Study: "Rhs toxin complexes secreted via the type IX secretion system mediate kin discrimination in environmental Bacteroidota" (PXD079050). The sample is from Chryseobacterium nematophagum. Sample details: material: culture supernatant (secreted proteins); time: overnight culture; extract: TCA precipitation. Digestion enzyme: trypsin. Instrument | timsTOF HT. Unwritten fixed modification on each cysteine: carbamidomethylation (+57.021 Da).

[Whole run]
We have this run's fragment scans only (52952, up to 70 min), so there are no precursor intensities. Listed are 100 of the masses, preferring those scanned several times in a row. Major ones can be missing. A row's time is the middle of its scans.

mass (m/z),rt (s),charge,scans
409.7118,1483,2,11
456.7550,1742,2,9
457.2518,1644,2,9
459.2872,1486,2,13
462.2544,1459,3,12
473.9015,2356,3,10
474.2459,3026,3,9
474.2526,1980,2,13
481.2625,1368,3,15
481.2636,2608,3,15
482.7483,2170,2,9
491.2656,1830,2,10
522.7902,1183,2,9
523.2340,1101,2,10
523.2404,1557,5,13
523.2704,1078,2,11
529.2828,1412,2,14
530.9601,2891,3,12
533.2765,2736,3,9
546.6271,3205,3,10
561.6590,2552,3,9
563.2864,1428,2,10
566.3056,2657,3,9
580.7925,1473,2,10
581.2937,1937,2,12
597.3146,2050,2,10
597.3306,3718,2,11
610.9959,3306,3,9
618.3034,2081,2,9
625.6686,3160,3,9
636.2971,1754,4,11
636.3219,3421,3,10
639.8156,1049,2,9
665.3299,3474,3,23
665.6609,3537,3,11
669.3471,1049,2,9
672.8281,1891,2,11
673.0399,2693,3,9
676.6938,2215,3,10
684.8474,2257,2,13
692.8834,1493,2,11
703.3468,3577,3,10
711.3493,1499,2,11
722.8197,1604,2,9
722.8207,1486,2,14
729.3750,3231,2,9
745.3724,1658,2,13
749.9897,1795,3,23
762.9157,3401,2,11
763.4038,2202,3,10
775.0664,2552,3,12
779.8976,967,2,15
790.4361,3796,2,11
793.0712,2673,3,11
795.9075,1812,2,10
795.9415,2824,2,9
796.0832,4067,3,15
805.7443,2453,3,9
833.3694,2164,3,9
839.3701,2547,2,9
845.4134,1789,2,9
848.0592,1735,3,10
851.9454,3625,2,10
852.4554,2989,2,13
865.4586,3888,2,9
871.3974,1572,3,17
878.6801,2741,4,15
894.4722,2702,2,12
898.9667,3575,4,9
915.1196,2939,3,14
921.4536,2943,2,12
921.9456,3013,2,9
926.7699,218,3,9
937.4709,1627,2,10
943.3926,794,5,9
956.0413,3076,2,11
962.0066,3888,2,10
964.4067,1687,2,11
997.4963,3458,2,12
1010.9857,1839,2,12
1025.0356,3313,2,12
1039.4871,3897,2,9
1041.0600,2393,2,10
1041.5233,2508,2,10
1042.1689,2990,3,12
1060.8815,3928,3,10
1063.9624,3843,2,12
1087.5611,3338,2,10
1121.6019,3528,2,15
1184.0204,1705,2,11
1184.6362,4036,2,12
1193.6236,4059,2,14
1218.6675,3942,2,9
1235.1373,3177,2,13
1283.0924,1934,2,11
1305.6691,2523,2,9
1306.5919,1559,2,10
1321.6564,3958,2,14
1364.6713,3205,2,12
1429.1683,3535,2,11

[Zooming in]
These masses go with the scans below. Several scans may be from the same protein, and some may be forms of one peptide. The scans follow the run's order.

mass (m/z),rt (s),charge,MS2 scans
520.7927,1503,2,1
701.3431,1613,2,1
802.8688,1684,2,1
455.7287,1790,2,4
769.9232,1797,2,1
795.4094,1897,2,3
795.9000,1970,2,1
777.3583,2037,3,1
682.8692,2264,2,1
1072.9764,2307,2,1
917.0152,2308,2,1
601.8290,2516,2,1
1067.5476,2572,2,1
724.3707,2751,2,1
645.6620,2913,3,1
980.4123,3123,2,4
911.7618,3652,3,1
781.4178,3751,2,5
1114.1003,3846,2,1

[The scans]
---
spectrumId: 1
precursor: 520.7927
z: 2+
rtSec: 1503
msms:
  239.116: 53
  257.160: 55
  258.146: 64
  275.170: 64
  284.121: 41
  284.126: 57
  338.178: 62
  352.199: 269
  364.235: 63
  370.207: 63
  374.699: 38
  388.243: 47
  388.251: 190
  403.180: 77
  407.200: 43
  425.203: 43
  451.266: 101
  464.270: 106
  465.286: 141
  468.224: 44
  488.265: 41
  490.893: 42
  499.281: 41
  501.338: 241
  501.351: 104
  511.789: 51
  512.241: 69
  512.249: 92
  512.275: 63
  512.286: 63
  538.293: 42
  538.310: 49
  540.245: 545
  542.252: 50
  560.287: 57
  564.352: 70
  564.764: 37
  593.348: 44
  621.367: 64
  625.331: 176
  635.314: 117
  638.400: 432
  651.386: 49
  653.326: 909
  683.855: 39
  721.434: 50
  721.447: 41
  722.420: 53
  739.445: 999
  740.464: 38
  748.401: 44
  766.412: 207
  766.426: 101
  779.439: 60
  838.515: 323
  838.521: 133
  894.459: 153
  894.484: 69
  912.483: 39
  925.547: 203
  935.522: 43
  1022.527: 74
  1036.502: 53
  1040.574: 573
Interpretation: DSVTHIIQK
Estimated confidence: almost certain
Other candidates: none
Source protein: Nicotinamidase (D1632_11120, A0A3M7LFD1)
Labelled peaks: int. TH 239.116, y2-18 257.160, y2-17 258.146, y2 275.170, b3-18 284.126, int. THI 352.199, int. HII 364.235, b7-18^2 374.699, y3 388.251, b4 403.180, int. VTHI 451.266, y4 501.338, precursor-18^2 511.789, a5 512.249, precursor-17^2 512.275, b5 540.245, y5-17 621.367, a6 625.331, b6-18 635.314, y5 638.400, b6 653.326, y6-18 721.434, y6-17 722.420, y6 739.445, b7-18 748.401, b7 766.412, y7 838.515, b8 894.459, y8 925.547, precursor 1040.574

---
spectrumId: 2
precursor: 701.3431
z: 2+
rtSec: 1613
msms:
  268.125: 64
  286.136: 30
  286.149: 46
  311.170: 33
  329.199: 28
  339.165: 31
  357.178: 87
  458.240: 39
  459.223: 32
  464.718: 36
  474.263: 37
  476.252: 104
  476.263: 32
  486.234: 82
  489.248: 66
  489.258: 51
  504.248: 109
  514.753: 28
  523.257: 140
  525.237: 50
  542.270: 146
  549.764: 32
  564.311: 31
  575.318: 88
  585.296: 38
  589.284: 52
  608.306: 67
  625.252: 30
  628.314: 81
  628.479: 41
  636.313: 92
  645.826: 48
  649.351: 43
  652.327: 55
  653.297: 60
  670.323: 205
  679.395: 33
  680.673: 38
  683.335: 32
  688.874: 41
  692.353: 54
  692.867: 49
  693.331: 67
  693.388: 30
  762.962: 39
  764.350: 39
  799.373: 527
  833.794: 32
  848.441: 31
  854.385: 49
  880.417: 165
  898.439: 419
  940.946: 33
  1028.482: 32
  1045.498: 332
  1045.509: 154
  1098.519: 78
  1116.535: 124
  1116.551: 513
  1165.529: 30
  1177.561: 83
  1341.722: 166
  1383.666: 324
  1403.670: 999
Interpretation: EGVAFVEQGSNHK
Estimated confidence: almost certain
Other candidates: none
Source protein: DUF4843 domain-containing protein (D1632_03605, A0A3M7LHJ0)
Labelled peaks: b3-18 268.125, b3 286.136, b4-18 339.165, b4 357.178, a5 476.252, b5-18 486.234, b5 504.248, y9^2 523.257, y5-17 525.237, y5 542.270, y10-18^2 549.764, b6-18 585.296, y11^2 608.306, y12-17^2 628.314, y6-18 652.327, y6-17 653.297, y6 670.323, y7 799.373, y8-18 880.417, y8 898.439, y9-17 1028.482, y9 1045.509, y10-18 1098.519, y10 1116.551

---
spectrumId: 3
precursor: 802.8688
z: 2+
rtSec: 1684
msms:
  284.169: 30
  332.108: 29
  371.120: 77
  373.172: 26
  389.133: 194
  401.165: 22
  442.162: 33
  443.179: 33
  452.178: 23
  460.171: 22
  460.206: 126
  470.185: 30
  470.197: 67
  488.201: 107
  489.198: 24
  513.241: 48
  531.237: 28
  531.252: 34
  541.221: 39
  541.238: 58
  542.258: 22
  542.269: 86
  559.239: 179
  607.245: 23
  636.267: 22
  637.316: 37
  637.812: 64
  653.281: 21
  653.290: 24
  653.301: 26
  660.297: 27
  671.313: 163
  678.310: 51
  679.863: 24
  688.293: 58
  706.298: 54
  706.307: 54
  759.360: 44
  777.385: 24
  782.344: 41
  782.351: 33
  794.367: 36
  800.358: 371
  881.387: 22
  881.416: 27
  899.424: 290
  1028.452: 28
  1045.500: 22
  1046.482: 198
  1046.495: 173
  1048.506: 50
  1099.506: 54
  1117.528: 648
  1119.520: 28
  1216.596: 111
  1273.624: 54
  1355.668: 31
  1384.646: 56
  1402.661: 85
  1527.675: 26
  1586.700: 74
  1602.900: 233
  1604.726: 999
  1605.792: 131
Interpretation: SDEGVAFVEQ(+0.98)GSNHK
Estimated confidence: almost certain
Other candidates: none
Source protein: DUF4843 domain-containing protein (D1632_03605, A0A3M7LHJ0)
Labelled peaks: y2 284.169, b3 332.108, b4-18 371.120, b4 389.133, int. DEGV 401.165, a5 460.206, b5-18 470.185, b5 488.201, b6-18 541.221, y5 542.269, b6 559.239, y12^2 637.316, y6-18 653.301, y6 671.313, a7 678.310, b7-18 688.293, b7 706.307, y14^2 759.360, y7-18 782.344, y7 800.358, y8-18 881.416, y8 899.424, y9 1046.495, y10-18 1099.506, y10 1117.528, y11 1216.596, y12 1273.624, y13-18 1384.646, y13 1402.661, precursor 1604.726

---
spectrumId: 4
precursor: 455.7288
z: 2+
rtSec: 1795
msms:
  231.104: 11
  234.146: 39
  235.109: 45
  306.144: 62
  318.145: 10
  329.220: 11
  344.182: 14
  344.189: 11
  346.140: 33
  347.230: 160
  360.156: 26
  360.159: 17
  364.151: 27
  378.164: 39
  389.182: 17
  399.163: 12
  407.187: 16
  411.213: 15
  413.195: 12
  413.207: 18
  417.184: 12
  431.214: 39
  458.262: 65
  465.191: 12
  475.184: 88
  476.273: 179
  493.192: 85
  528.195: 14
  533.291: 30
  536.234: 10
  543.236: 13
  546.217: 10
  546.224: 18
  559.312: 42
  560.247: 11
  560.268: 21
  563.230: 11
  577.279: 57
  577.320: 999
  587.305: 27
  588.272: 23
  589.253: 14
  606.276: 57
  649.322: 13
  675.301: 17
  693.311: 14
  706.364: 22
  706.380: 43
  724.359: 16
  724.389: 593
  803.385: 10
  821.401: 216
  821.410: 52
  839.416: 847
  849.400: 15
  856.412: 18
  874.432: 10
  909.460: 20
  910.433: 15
Interpretation: ADFTEISK
Estimated confidence: about even
Other candidates: AFDTEISK (less likely)
Two adjacent residues could be the other way round.
Labelled peaks under the best match: y2 234.146, a3 306.144, y3-18 329.220, int. TEI 344.182, int. DFT-18 346.140, y3 347.230, int. FTE-18 360.156, int. DFT 364.151, int. FTE 378.164, int. TEIS 431.214, y4-18 458.262, y4 476.273, int. DFTE 493.192, b5-18 546.217, y5-18 559.312, y5 577.320, y6-18 706.380, y6 724.389, y7-18 821.401, y7 839.416

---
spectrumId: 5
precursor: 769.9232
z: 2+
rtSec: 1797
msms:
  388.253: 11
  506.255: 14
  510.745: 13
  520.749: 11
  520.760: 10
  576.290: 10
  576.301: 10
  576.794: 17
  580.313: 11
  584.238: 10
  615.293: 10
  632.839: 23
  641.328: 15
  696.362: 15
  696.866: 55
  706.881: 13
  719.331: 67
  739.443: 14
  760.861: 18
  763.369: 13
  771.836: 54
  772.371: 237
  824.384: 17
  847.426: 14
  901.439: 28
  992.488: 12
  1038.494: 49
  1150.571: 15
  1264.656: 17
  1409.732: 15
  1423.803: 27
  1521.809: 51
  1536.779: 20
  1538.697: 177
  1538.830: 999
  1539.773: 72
Relative to scan 1, this peptide measures about 498.26 Da heavier. Recurring here: scan 1's y3 and y6. Moved by the same mass: scan 1's b4 to 901.439 (b8 here), b5 to 1038.494 (b9 here), b7 to 1264.656 (b11 here), y8 to 1423.803 (y12 here).
Interpretation: DLNRDSVTHIIQK
Estimated confidence: highly likely
Other candidates: none
Source protein: Nicotinamidase (D1632_11120, A0A3M7LFD1)
Labelled peaks: y3 388.253, b9-18^2 510.745, b10^2 576.290, b11^2 632.839, b12^2 696.866, y6 739.443, b8 901.439, b9 1038.494, b11 1264.656, y12 1423.803, precursor 1538.830

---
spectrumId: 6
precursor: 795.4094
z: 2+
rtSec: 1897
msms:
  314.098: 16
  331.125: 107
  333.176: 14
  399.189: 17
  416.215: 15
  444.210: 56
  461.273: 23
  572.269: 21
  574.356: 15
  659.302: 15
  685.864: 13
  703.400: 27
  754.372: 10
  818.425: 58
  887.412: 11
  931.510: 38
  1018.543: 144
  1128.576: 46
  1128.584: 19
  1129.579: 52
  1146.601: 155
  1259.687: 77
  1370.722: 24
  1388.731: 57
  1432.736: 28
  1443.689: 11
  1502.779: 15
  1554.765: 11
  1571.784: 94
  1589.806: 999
Interpretation: SNEIQSLDELKGEK
Estimated confidence: almost certain
Other candidates: none
Source protein: Thioredoxin family protein (D1632_16400, A0A3M7L736)
Labelled peaks: b3-17 314.098, b3 331.125, y3 333.176, a4 416.215, b4 444.210, y4 461.273, b5 572.269, y5 574.356, b6 659.302, y12-18^2 685.864, y6 703.400, b7-18 754.372, y7 818.425, b8 887.412, y8 931.510, y9 1018.543, y10-18 1128.584, y10-17 1129.579, y10 1146.601, y11 1259.687, y12-18 1370.722, y12 1388.731, b13 1443.689, y13 1502.779, precursor 1589.806

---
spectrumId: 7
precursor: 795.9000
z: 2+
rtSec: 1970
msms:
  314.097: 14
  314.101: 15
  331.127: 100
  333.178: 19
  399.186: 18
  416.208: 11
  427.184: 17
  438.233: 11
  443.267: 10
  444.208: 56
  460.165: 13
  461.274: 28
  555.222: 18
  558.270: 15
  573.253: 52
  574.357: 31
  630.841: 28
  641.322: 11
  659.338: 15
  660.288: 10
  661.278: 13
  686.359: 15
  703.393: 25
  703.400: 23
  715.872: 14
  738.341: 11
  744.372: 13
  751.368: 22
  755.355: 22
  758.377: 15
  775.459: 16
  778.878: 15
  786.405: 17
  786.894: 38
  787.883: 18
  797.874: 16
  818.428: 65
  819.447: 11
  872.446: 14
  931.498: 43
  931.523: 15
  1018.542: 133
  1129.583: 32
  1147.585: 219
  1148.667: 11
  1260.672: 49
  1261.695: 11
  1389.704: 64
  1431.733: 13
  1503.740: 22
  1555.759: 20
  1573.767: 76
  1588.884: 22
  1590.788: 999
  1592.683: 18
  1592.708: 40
Compared with scan 6, the neutral mass is about 0.98 Da heavier. Recurring here: that scan's b3, b4, y3, y4, y5, y6, y7 and y9. Shifted by that mass: scan 6's b5 to 573.253, b6 to 660.288, y10 to 1147.585, y11 to 1260.672, y12 to 1389.704.
Interpretation: SNEIQ(+0.98)SLDELKGEK
Estimated confidence: almost certain
Other candidates: none
Source protein: Thioredoxin family protein (D1632_16400, A0A3M7L736)
Labelled peaks: b3-17 314.097, b3 331.127, y3 333.178, b4-17 427.184, y4-18 443.267, b4 444.208, y4 461.274, b5 573.253, y5 574.357, y11^2 630.841, b6 660.288, y6 703.400, b7-18 755.355, precursor-18^2 786.894, y7 818.428, y9 1018.542, y10-18 1129.583, y10 1147.585, y11 1260.672, y12 1389.704, precursor 1590.788

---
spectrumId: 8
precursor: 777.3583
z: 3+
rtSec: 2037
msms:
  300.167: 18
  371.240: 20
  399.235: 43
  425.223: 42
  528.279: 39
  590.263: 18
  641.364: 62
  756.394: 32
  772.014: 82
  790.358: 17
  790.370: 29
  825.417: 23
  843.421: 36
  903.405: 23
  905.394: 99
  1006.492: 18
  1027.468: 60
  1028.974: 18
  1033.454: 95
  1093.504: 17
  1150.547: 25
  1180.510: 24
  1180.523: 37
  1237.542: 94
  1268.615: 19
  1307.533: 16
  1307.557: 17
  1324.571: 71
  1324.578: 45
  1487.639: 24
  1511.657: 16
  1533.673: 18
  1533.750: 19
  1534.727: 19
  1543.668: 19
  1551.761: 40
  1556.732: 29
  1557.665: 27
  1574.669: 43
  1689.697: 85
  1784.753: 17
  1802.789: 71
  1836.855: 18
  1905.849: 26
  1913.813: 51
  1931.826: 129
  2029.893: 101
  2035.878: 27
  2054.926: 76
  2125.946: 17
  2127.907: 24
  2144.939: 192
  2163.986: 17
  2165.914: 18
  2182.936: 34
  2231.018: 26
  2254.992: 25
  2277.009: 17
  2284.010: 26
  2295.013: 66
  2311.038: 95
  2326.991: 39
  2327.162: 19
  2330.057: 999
Interpretation: GKNVEIDSYSGFQDNNHFMK
Estimated confidence: almost certain
Other candidates: none
Source protein: Nicotinamidase (D1632_11120, A0A3M7LFD1)
Labelled peaks: b3 300.167, a4 371.240, b4 399.235, y3 425.223, b5 528.279, b6 641.364, b7 756.394, y6 790.370, b8-18 825.417, b8 843.421, y7 905.394, b9 1006.492, y8 1033.454, b11 1150.547, y9 1180.523, y10 1237.542, y11-17 1307.557, y11 1324.571, y12 1487.639, y13 1574.669, y14 1689.697, y15 1802.789, b17 1905.849, y16-18 1913.813, y16 1931.826, b18-17 2035.878, y18-17 2127.907, y18 2144.939, precursor 2330.057

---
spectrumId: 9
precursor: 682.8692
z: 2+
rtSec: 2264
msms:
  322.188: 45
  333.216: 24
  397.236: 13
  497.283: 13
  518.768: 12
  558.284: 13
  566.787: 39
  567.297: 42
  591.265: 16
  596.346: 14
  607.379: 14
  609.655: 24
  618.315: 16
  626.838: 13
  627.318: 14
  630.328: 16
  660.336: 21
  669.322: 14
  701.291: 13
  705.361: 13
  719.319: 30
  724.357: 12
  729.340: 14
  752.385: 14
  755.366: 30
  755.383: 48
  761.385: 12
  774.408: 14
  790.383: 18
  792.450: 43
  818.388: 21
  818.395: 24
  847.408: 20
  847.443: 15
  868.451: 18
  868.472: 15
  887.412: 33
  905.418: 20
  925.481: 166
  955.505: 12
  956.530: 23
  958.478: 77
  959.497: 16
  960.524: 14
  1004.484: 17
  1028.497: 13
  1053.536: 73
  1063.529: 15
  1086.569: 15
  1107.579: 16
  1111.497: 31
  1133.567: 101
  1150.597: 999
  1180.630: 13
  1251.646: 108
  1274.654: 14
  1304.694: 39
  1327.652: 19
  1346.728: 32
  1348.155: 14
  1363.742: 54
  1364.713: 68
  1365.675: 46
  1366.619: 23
Interpretation: ITPQGLCYVSVK
Estimated confidence: almost certain
Other candidates: none
Source protein: Radical SAM protein (D1632_17720, A0A3M7L7Y5)
Labelled peaks: y3 333.216, y9-17^2 518.768, y10-18^2 566.787, y10-17^2 567.297, int. PQGLCY 719.319, b7-18 752.385, y6 755.383, y7 868.451, y8 925.481, y9 1053.536, y10-17 1133.567, y10 1150.597, y11 1251.646

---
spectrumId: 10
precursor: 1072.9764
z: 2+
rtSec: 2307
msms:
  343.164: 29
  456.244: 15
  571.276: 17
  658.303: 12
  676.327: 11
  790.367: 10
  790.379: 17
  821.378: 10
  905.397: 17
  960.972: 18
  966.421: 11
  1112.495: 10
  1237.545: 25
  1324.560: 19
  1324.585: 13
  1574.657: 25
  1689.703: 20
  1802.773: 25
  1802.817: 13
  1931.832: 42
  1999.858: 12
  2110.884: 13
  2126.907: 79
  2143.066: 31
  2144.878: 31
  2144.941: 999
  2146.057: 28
Against scan 8, the neutral mass is about 185.11 Da lighter. The peaks in common include that scan's y6, y7, y10, y11, y13, y14, y15 and y16. Shifted by that mass: that scan's b5 to 343.164 (b3 here), b6 to 456.244 (b4 here), b7 to 571.276 (b5 here), b8 to 658.303 (b6 here), b9 to 821.378 (b7 here).
Interpretation: NVEIDSYSGFQDNNHFMK
Estimated confidence: almost certain
Other candidates: none
Source protein: Nicotinamidase (D1632_11120, A0A3M7LFD1)
Labelled peaks: b3 343.164, b4 456.244, b5 571.276, b6 658.303, y5 676.327, y6 790.367, b7 821.378, y7 905.397, y16^2 966.421, b10 1112.495, y10 1237.545, y11 1324.585, y13 1574.657, y14 1689.703, y15 1802.773, y16 1931.832, precursor 2144.941

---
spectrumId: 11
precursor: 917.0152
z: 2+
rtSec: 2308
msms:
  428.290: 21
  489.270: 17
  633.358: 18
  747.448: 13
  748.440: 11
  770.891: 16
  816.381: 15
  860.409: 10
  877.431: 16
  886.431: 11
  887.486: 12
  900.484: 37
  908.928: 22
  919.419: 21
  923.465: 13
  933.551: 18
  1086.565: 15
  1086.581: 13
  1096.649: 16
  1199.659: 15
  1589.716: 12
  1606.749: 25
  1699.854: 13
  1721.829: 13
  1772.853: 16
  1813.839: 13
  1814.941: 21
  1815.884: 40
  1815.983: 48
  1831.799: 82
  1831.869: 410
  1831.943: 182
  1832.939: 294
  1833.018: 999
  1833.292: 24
Interpretation: KGVSYVLSVPVTNPSGTK
Estimated confidence: about even
Other candidates: none
Source protein: GEVED domain-containing protein (D1632_15945, A0A3M7LAN5), if the peptide is right
Labelled peaks: y5 489.270, b7 747.448, y9 900.484, b9 933.551, y11 1086.581, y12 1199.659, precursor 1833.018

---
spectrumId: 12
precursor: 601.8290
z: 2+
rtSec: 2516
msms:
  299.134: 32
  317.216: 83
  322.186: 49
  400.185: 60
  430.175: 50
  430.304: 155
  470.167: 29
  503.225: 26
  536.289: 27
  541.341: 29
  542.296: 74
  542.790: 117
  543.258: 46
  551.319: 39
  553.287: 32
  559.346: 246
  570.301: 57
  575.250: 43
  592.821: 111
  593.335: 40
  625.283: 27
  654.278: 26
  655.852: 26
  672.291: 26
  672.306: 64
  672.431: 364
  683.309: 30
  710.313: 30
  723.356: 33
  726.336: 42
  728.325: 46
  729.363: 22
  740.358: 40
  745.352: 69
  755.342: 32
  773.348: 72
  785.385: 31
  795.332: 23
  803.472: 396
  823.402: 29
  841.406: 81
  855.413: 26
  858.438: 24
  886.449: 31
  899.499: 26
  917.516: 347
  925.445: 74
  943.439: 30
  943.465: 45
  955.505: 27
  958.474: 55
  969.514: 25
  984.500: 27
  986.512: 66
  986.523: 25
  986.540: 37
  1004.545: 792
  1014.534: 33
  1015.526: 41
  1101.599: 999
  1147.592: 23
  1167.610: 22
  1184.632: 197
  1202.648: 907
Interpretation: TPSNMLELGIK
Estimated confidence: almost certain
Other candidates: none
Source protein: Thioredoxin family protein (D1632_16400, A0A3M7L736)
Labelled peaks: int. PSN 299.134, y3 317.216, b4 400.185, int. PSNM 430.175, y4 430.304, y5-18 541.341, y10-18^2 542.296, y10-17^2 542.790, int. PSNML 543.258, y5 559.346, precursor-18^2 592.821, int. PSNMLE 672.306, y6 672.431, a7 745.352, b7-18 755.342, b7 773.348, y7 803.472, a8 858.438, b8 886.449, y8-18 899.499, y8 917.516, b9-18 925.445, b9 943.465, y9-18 986.540, y9 1004.545, y10 1101.599, precursor 1202.648

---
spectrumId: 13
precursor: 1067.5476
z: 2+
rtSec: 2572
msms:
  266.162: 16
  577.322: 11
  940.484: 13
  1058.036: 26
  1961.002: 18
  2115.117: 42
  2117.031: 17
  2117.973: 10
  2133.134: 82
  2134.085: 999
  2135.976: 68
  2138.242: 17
Interpretation: HKPESTLFLGNAFDTEISK
Estimated confidence: about even
Other candidates: none
Source protein: GEVED domain-containing protein (D1632_15945, A0A3M7LAN5), if the peptide is right
Labelled peaks: b2 266.162, y5 577.322, b8 940.484, precursor 2134.085

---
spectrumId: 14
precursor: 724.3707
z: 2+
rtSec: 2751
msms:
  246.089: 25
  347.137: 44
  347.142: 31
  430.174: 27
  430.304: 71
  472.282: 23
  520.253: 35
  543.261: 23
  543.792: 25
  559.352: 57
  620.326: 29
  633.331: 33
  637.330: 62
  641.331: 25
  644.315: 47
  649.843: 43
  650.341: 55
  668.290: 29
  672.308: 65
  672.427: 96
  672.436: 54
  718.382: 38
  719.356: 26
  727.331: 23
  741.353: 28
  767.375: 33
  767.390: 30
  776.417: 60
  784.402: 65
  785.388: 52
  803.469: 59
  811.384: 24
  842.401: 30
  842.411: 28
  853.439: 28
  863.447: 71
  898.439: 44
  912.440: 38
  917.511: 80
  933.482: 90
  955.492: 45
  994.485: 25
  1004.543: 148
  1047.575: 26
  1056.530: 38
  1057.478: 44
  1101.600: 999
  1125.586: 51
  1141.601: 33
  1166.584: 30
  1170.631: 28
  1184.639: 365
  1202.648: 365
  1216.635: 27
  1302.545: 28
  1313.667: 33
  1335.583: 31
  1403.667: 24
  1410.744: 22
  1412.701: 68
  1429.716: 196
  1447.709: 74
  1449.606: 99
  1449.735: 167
Against scan 12, the neutral mass is about 245.08 Da heavier. Shared peaks include that scan's y4, y5, y6, y7, y8, y9 and y10.
Interpretation: MNTPSNMLELGIK
Estimated confidence: almost certain
Other candidates: none
Source protein: Thioredoxin family protein (D1632_16400, A0A3M7L736)
Labelled peaks: b2 246.089, b3 347.137, int. PSNM 430.174, y4 430.304, int. PSNML 543.261, y5 559.352, y12-18^2 649.843, y12-17^2 650.341, y6 672.427, y7 803.469, y8 917.511, y9 1004.543, y10 1101.600, y11-18 1184.639, y11 1202.648

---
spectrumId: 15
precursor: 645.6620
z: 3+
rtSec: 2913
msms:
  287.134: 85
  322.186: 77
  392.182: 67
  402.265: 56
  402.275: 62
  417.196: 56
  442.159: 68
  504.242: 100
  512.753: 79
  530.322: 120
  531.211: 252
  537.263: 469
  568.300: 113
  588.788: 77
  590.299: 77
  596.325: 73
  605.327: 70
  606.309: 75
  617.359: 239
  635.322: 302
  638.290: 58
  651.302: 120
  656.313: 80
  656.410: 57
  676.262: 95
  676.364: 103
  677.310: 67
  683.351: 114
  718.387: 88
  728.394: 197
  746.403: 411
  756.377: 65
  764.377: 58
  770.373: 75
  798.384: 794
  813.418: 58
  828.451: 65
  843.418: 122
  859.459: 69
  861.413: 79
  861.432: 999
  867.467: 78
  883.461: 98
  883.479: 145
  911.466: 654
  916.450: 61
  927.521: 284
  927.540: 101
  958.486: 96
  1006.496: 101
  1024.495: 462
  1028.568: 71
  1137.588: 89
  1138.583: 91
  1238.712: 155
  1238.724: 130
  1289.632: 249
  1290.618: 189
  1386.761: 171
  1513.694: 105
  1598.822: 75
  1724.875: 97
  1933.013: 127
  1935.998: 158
Interpretation: KFDFPYLYDESQAIAK
Estimated confidence: almost certain
Other candidates: none
Source protein: Thioredoxin family protein (D1632_16400, A0A3M7L736)
Labelled peaks: int. SQA 287.134, int. LYD 392.182, y4 402.275, y9-17^2 504.242, y9^2 512.753, y5 530.322, y6 617.359, b5 635.322, b10-17^2 651.302, y7-18 728.394, y7 746.403, y13-17^2 764.377, b6 798.384, y8-18 843.418, y8 861.432, b7 911.466, y9-18 1006.496, y9 1024.495, y10 1137.588, y10 13C 1138.583

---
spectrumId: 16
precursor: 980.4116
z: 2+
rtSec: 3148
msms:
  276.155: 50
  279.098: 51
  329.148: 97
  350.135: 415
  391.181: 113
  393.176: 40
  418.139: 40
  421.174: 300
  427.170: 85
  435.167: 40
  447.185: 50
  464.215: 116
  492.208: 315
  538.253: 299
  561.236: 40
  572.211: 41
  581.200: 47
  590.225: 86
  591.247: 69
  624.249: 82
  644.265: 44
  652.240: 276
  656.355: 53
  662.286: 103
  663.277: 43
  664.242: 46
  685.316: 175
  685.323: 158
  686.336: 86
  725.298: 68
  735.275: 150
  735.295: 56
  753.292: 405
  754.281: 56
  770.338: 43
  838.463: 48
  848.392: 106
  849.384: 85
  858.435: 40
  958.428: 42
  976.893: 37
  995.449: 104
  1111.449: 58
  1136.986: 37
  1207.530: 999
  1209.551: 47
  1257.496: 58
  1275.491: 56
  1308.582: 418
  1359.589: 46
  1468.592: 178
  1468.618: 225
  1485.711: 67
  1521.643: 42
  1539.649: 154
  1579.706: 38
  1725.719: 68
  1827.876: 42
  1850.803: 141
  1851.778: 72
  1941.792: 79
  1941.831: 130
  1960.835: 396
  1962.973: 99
Interpretation: AYDAACTPDFYFFDEK
Estimated confidence: almost certain
Other candidates: none
Source protein: Thioredoxin family protein (D1632_16400, A0A3M7L736)
Labelled peaks: y2 276.155, int. YD 279.098, b3 350.135, y3 391.181, a4 393.176, int. DAAC 418.139, b4 421.174, a5 464.215, b5 492.208, y4 538.253, a6 624.249, b6 652.240, y5 685.316, a7 725.298, b7-18 735.275, b7 753.292, y12^2 770.338, y6 848.392, y7 995.449, y9 1207.530, b11-18 1257.496, b11 1275.491, y10 1308.582, y11 1468.618, y12-18 1521.643, y12 1539.649, y14 1725.719

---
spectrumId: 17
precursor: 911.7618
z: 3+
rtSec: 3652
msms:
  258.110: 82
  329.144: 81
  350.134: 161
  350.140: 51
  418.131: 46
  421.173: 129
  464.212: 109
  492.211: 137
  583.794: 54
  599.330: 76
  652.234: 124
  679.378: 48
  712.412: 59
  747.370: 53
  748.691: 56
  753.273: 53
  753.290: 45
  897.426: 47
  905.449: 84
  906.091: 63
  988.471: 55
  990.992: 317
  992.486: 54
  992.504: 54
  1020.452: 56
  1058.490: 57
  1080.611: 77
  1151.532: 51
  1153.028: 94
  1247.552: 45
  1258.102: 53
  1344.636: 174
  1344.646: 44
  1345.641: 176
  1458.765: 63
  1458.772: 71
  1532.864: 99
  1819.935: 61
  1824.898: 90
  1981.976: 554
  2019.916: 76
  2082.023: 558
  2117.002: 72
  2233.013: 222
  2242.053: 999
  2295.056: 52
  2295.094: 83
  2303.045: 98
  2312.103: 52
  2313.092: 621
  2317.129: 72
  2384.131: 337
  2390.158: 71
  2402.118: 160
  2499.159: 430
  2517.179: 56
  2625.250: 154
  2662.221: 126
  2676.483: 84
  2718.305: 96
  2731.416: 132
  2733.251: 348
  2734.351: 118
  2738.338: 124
Against scan 16, this peptide measures about 773.45 Da heavier. The peaks in common include scan 16's b3, b4, b5, b6 and b7. Moved by the same mass: that scan's y5 to 1458.765 (y11 here), y10 to 2082.023 (y16 here), y11 to 2242.053 (y17 here), y12 to 2313.092 (y18 here), y14 to 2499.159 (y20 here).
Interpretation: AYDAACTPDFYFFDEKLDLIYR
Estimated confidence: highly likely
Other candidates: none
Source protein: Thioredoxin family protein (D1632_16400, A0A3M7L736)
Labelled peaks: int. DAA 258.110, b3 350.134, b4 421.173, a5 464.212, b5 492.211, b6 652.234, y5 679.378, b7 753.290, y15^2 990.992, y11 1458.765, y16 2082.023, y17 2242.053, y18-18 2295.094, y18 2313.092, y19 2384.131, y20 2499.159, y21 2662.221, precursor 2733.251

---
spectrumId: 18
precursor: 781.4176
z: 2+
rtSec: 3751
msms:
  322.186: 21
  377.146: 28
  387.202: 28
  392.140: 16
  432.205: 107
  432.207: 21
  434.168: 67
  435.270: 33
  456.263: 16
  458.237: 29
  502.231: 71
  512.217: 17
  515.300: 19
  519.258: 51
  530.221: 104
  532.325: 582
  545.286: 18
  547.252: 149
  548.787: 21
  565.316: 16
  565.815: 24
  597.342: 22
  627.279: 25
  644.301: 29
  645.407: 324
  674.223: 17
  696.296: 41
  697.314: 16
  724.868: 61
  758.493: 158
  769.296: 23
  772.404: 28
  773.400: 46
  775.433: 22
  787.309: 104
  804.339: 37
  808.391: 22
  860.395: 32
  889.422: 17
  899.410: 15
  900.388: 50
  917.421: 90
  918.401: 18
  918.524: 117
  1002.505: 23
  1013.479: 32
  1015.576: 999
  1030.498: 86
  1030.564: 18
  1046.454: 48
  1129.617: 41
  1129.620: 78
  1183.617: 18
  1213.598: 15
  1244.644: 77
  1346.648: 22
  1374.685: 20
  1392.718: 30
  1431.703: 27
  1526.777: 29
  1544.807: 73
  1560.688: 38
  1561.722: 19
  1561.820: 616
Interpretation: IGFDNPCLLPIFR
Estimated confidence: almost certain
Other candidates: none
Source protein: GEVED domain-containing protein (D1632_15945, A0A3M7LAN5)
Labelled peaks: y2 322.186, int. FDN 377.146, int. GFDN 434.168, y3 435.270, y4-17 515.300, a5 519.258, b5-17 530.221, y4 532.325, b5 547.252, y9^2 565.316, b6-17 627.279, b6 644.301, y5 645.407, y12^2 724.868, y6 758.493, precursor-18^2 772.404, b7-17 787.309, b7 804.339, a8 889.422, b8-18 899.410, b8-17 900.388, b8 917.421, y7 918.524, a9 1002.505, b9-17 1013.479, y8 1015.576, b9 1030.498, y9 1129.617, y10 1244.644, y11-17 1374.685, y12-17 1431.703, precursor 1561.820

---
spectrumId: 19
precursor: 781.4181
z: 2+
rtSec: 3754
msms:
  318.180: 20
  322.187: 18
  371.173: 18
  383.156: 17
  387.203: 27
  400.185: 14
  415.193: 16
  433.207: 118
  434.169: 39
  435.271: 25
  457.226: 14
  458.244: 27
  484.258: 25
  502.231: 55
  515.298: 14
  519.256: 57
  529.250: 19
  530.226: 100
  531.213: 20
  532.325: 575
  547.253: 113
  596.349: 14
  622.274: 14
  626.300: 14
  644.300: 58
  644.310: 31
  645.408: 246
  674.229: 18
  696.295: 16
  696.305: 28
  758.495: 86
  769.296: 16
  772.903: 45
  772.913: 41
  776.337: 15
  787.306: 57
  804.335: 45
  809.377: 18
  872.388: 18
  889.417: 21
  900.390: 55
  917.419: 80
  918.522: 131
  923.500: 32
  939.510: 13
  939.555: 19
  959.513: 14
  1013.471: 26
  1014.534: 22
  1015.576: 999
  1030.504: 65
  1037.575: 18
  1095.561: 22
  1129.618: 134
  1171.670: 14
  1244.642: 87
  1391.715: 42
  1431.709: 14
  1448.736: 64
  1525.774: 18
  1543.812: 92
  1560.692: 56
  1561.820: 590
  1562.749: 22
Same precursor as scan 18 and at about the same time. The peaks in common include that scan's y3, y4, y5, y6, y7, y8, y9 and y10.
Interpretation: IGFDNPCLLPIFR
Estimated confidence: almost certain
Other candidates: none
Source protein: GEVED domain-containing protein (D1632_15945, A0A3M7LAN5)
Labelled peaks: b3 318.180, y2 322.187, int. PCL 371.173, int. CLL 387.203, b4-18 415.193, b4 433.207, int. GFDN 434.169, y3 435.271, int. PCLL 484.258, y4-17 515.298, a5 519.256, b5-17 530.226, y4 532.325, b5 547.253, b6 644.300, y5 645.408, y6 758.495, precursor-17^2 772.903, a7 776.337, b7-17 787.306, b7 804.335, b8-17 900.390, b8 917.419, y7 918.522, b9-17 1013.471, y8 1015.576, b9 1030.504, y9 1129.618, y10 1244.642, y11 1391.715, y12-17 1431.709, y12 1448.736, precursor 1561.820

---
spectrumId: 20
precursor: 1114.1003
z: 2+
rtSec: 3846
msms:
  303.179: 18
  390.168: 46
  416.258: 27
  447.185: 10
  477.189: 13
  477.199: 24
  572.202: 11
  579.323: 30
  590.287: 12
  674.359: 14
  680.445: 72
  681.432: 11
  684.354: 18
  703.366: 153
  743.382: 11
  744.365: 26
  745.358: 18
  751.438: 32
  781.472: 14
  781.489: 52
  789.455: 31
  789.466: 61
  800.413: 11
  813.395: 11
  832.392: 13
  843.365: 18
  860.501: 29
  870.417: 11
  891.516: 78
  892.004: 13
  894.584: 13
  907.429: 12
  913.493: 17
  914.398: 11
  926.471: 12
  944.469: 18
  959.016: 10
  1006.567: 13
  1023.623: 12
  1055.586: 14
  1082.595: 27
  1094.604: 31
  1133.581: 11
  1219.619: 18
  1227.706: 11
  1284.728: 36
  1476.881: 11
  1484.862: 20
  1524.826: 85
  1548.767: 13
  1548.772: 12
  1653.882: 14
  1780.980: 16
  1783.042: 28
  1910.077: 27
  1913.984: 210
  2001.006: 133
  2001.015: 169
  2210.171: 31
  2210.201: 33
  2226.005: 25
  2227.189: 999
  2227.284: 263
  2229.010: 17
Interpretation: LISPYEPLGYSFAPLYIAGR
Estimated confidence: almost certain
Other candidates: none
Source protein: Radical SAM protein (D1632_17720, A0A3M7L7Y5)
Labelled peaks: y3 303.179, int. PYE 390.168, y4 416.258, int. SPYE 477.199, y5 579.323, b6 703.366, y7 789.466, b7 800.413, y8 860.501, b8 913.493, y10 1094.604, b10 1133.581, y14 1524.826, y15 1653.882, y17 1913.984, y18 2001.015, precursor 2227.189

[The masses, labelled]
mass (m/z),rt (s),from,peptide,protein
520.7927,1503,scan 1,DSVTHIIQK,Nicotinamidase (A0A3M7LFD1)
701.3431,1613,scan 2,EGVAFVEQGSNHK,DUF4843 domain-containing protein (A0A3M7LHJ0)
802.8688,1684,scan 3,SDEGVAFVEQ(+0.98)GSNHK,DUF4843 domain-containing protein (A0A3M7LHJ0)
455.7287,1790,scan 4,ADFTEISK (uncertain),-
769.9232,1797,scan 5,DLNRDSVTHIIQK,Nicotinamidase (A0A3M7LFD1)
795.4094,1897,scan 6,SNEIQSLDELKGEK,Thioredoxin family protein (A0A3M7L736)
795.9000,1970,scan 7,SNEIQ(+0.98)SLDELKGEK,Thioredoxin family protein (A0A3M7L736)
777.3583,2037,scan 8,GKNVEIDSYSGFQDNNHFMK,Nicotinamidase (A0A3M7LFD1)
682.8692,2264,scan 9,ITPQGLCYVSVK,Radical SAM protein (A0A3M7L7Y5)
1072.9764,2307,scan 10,NVEIDSYSGFQDNNHFMK,Nicotinamidase (A0A3M7LFD1)
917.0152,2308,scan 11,KGVSYVLSVPVTNPSGTK (uncertain),"GEVED domain-containing protein (A0A3M7LAN5), if the peptide is right"
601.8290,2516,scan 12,TPSNMLELGIK,Thioredoxin family protein (A0A3M7L736)
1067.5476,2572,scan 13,HKPESTLFLGNAFDTEISK (uncertain),"GEVED domain-containing protein (A0A3M7LAN5), if the peptide is right"
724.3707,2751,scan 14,MNTPSNMLELGIK,Thioredoxin family protein (A0A3M7L736)
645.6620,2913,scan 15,KFDFPYLYDESQAIAK,Thioredoxin family protein (A0A3M7L736)
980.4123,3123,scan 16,AYDAACTPDFYFFDEK,Thioredoxin family protein (A0A3M7L736)
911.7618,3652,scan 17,AYDAACTPDFYFFDEKLDLIYR,Thioredoxin family protein (A0A3M7L736)
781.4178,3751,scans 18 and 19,IGFDNPCLLPIFR,GEVED domain-containing protein (A0A3M7LAN5)
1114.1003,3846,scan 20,LISPYEPLGYSFAPLYIAGR,Radical SAM protein (A0A3M7L7Y5)

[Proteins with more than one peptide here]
- Scans 1, 5, 8 and 10: 4 peptides of Nicotinamidase (D1632_11120, A0A3M7LFD1). These scans cover residues 96-128 of its 201 residues.
- Scans 2 and 3: 2 peptides of DUF4843 domain-containing protein (D1632_03605, A0A3M7LHJ0). These scans cover residues 37-51 of its 274 residues.
- Scans 6, 7, 12, 14, 15, 16 and 17: 6 peptides of Thioredoxin family protein (D1632_16400, A0A3M7L736). These scans cover residues 1-13, 25-38 and 100-137 of its 184 residues.
- Scans 9 and 20: 2 peptides of Radical SAM protein (D1632_17720, A0A3M7L7Y5). These scans cover residues 279-298 and 367-378 of its 433 residues.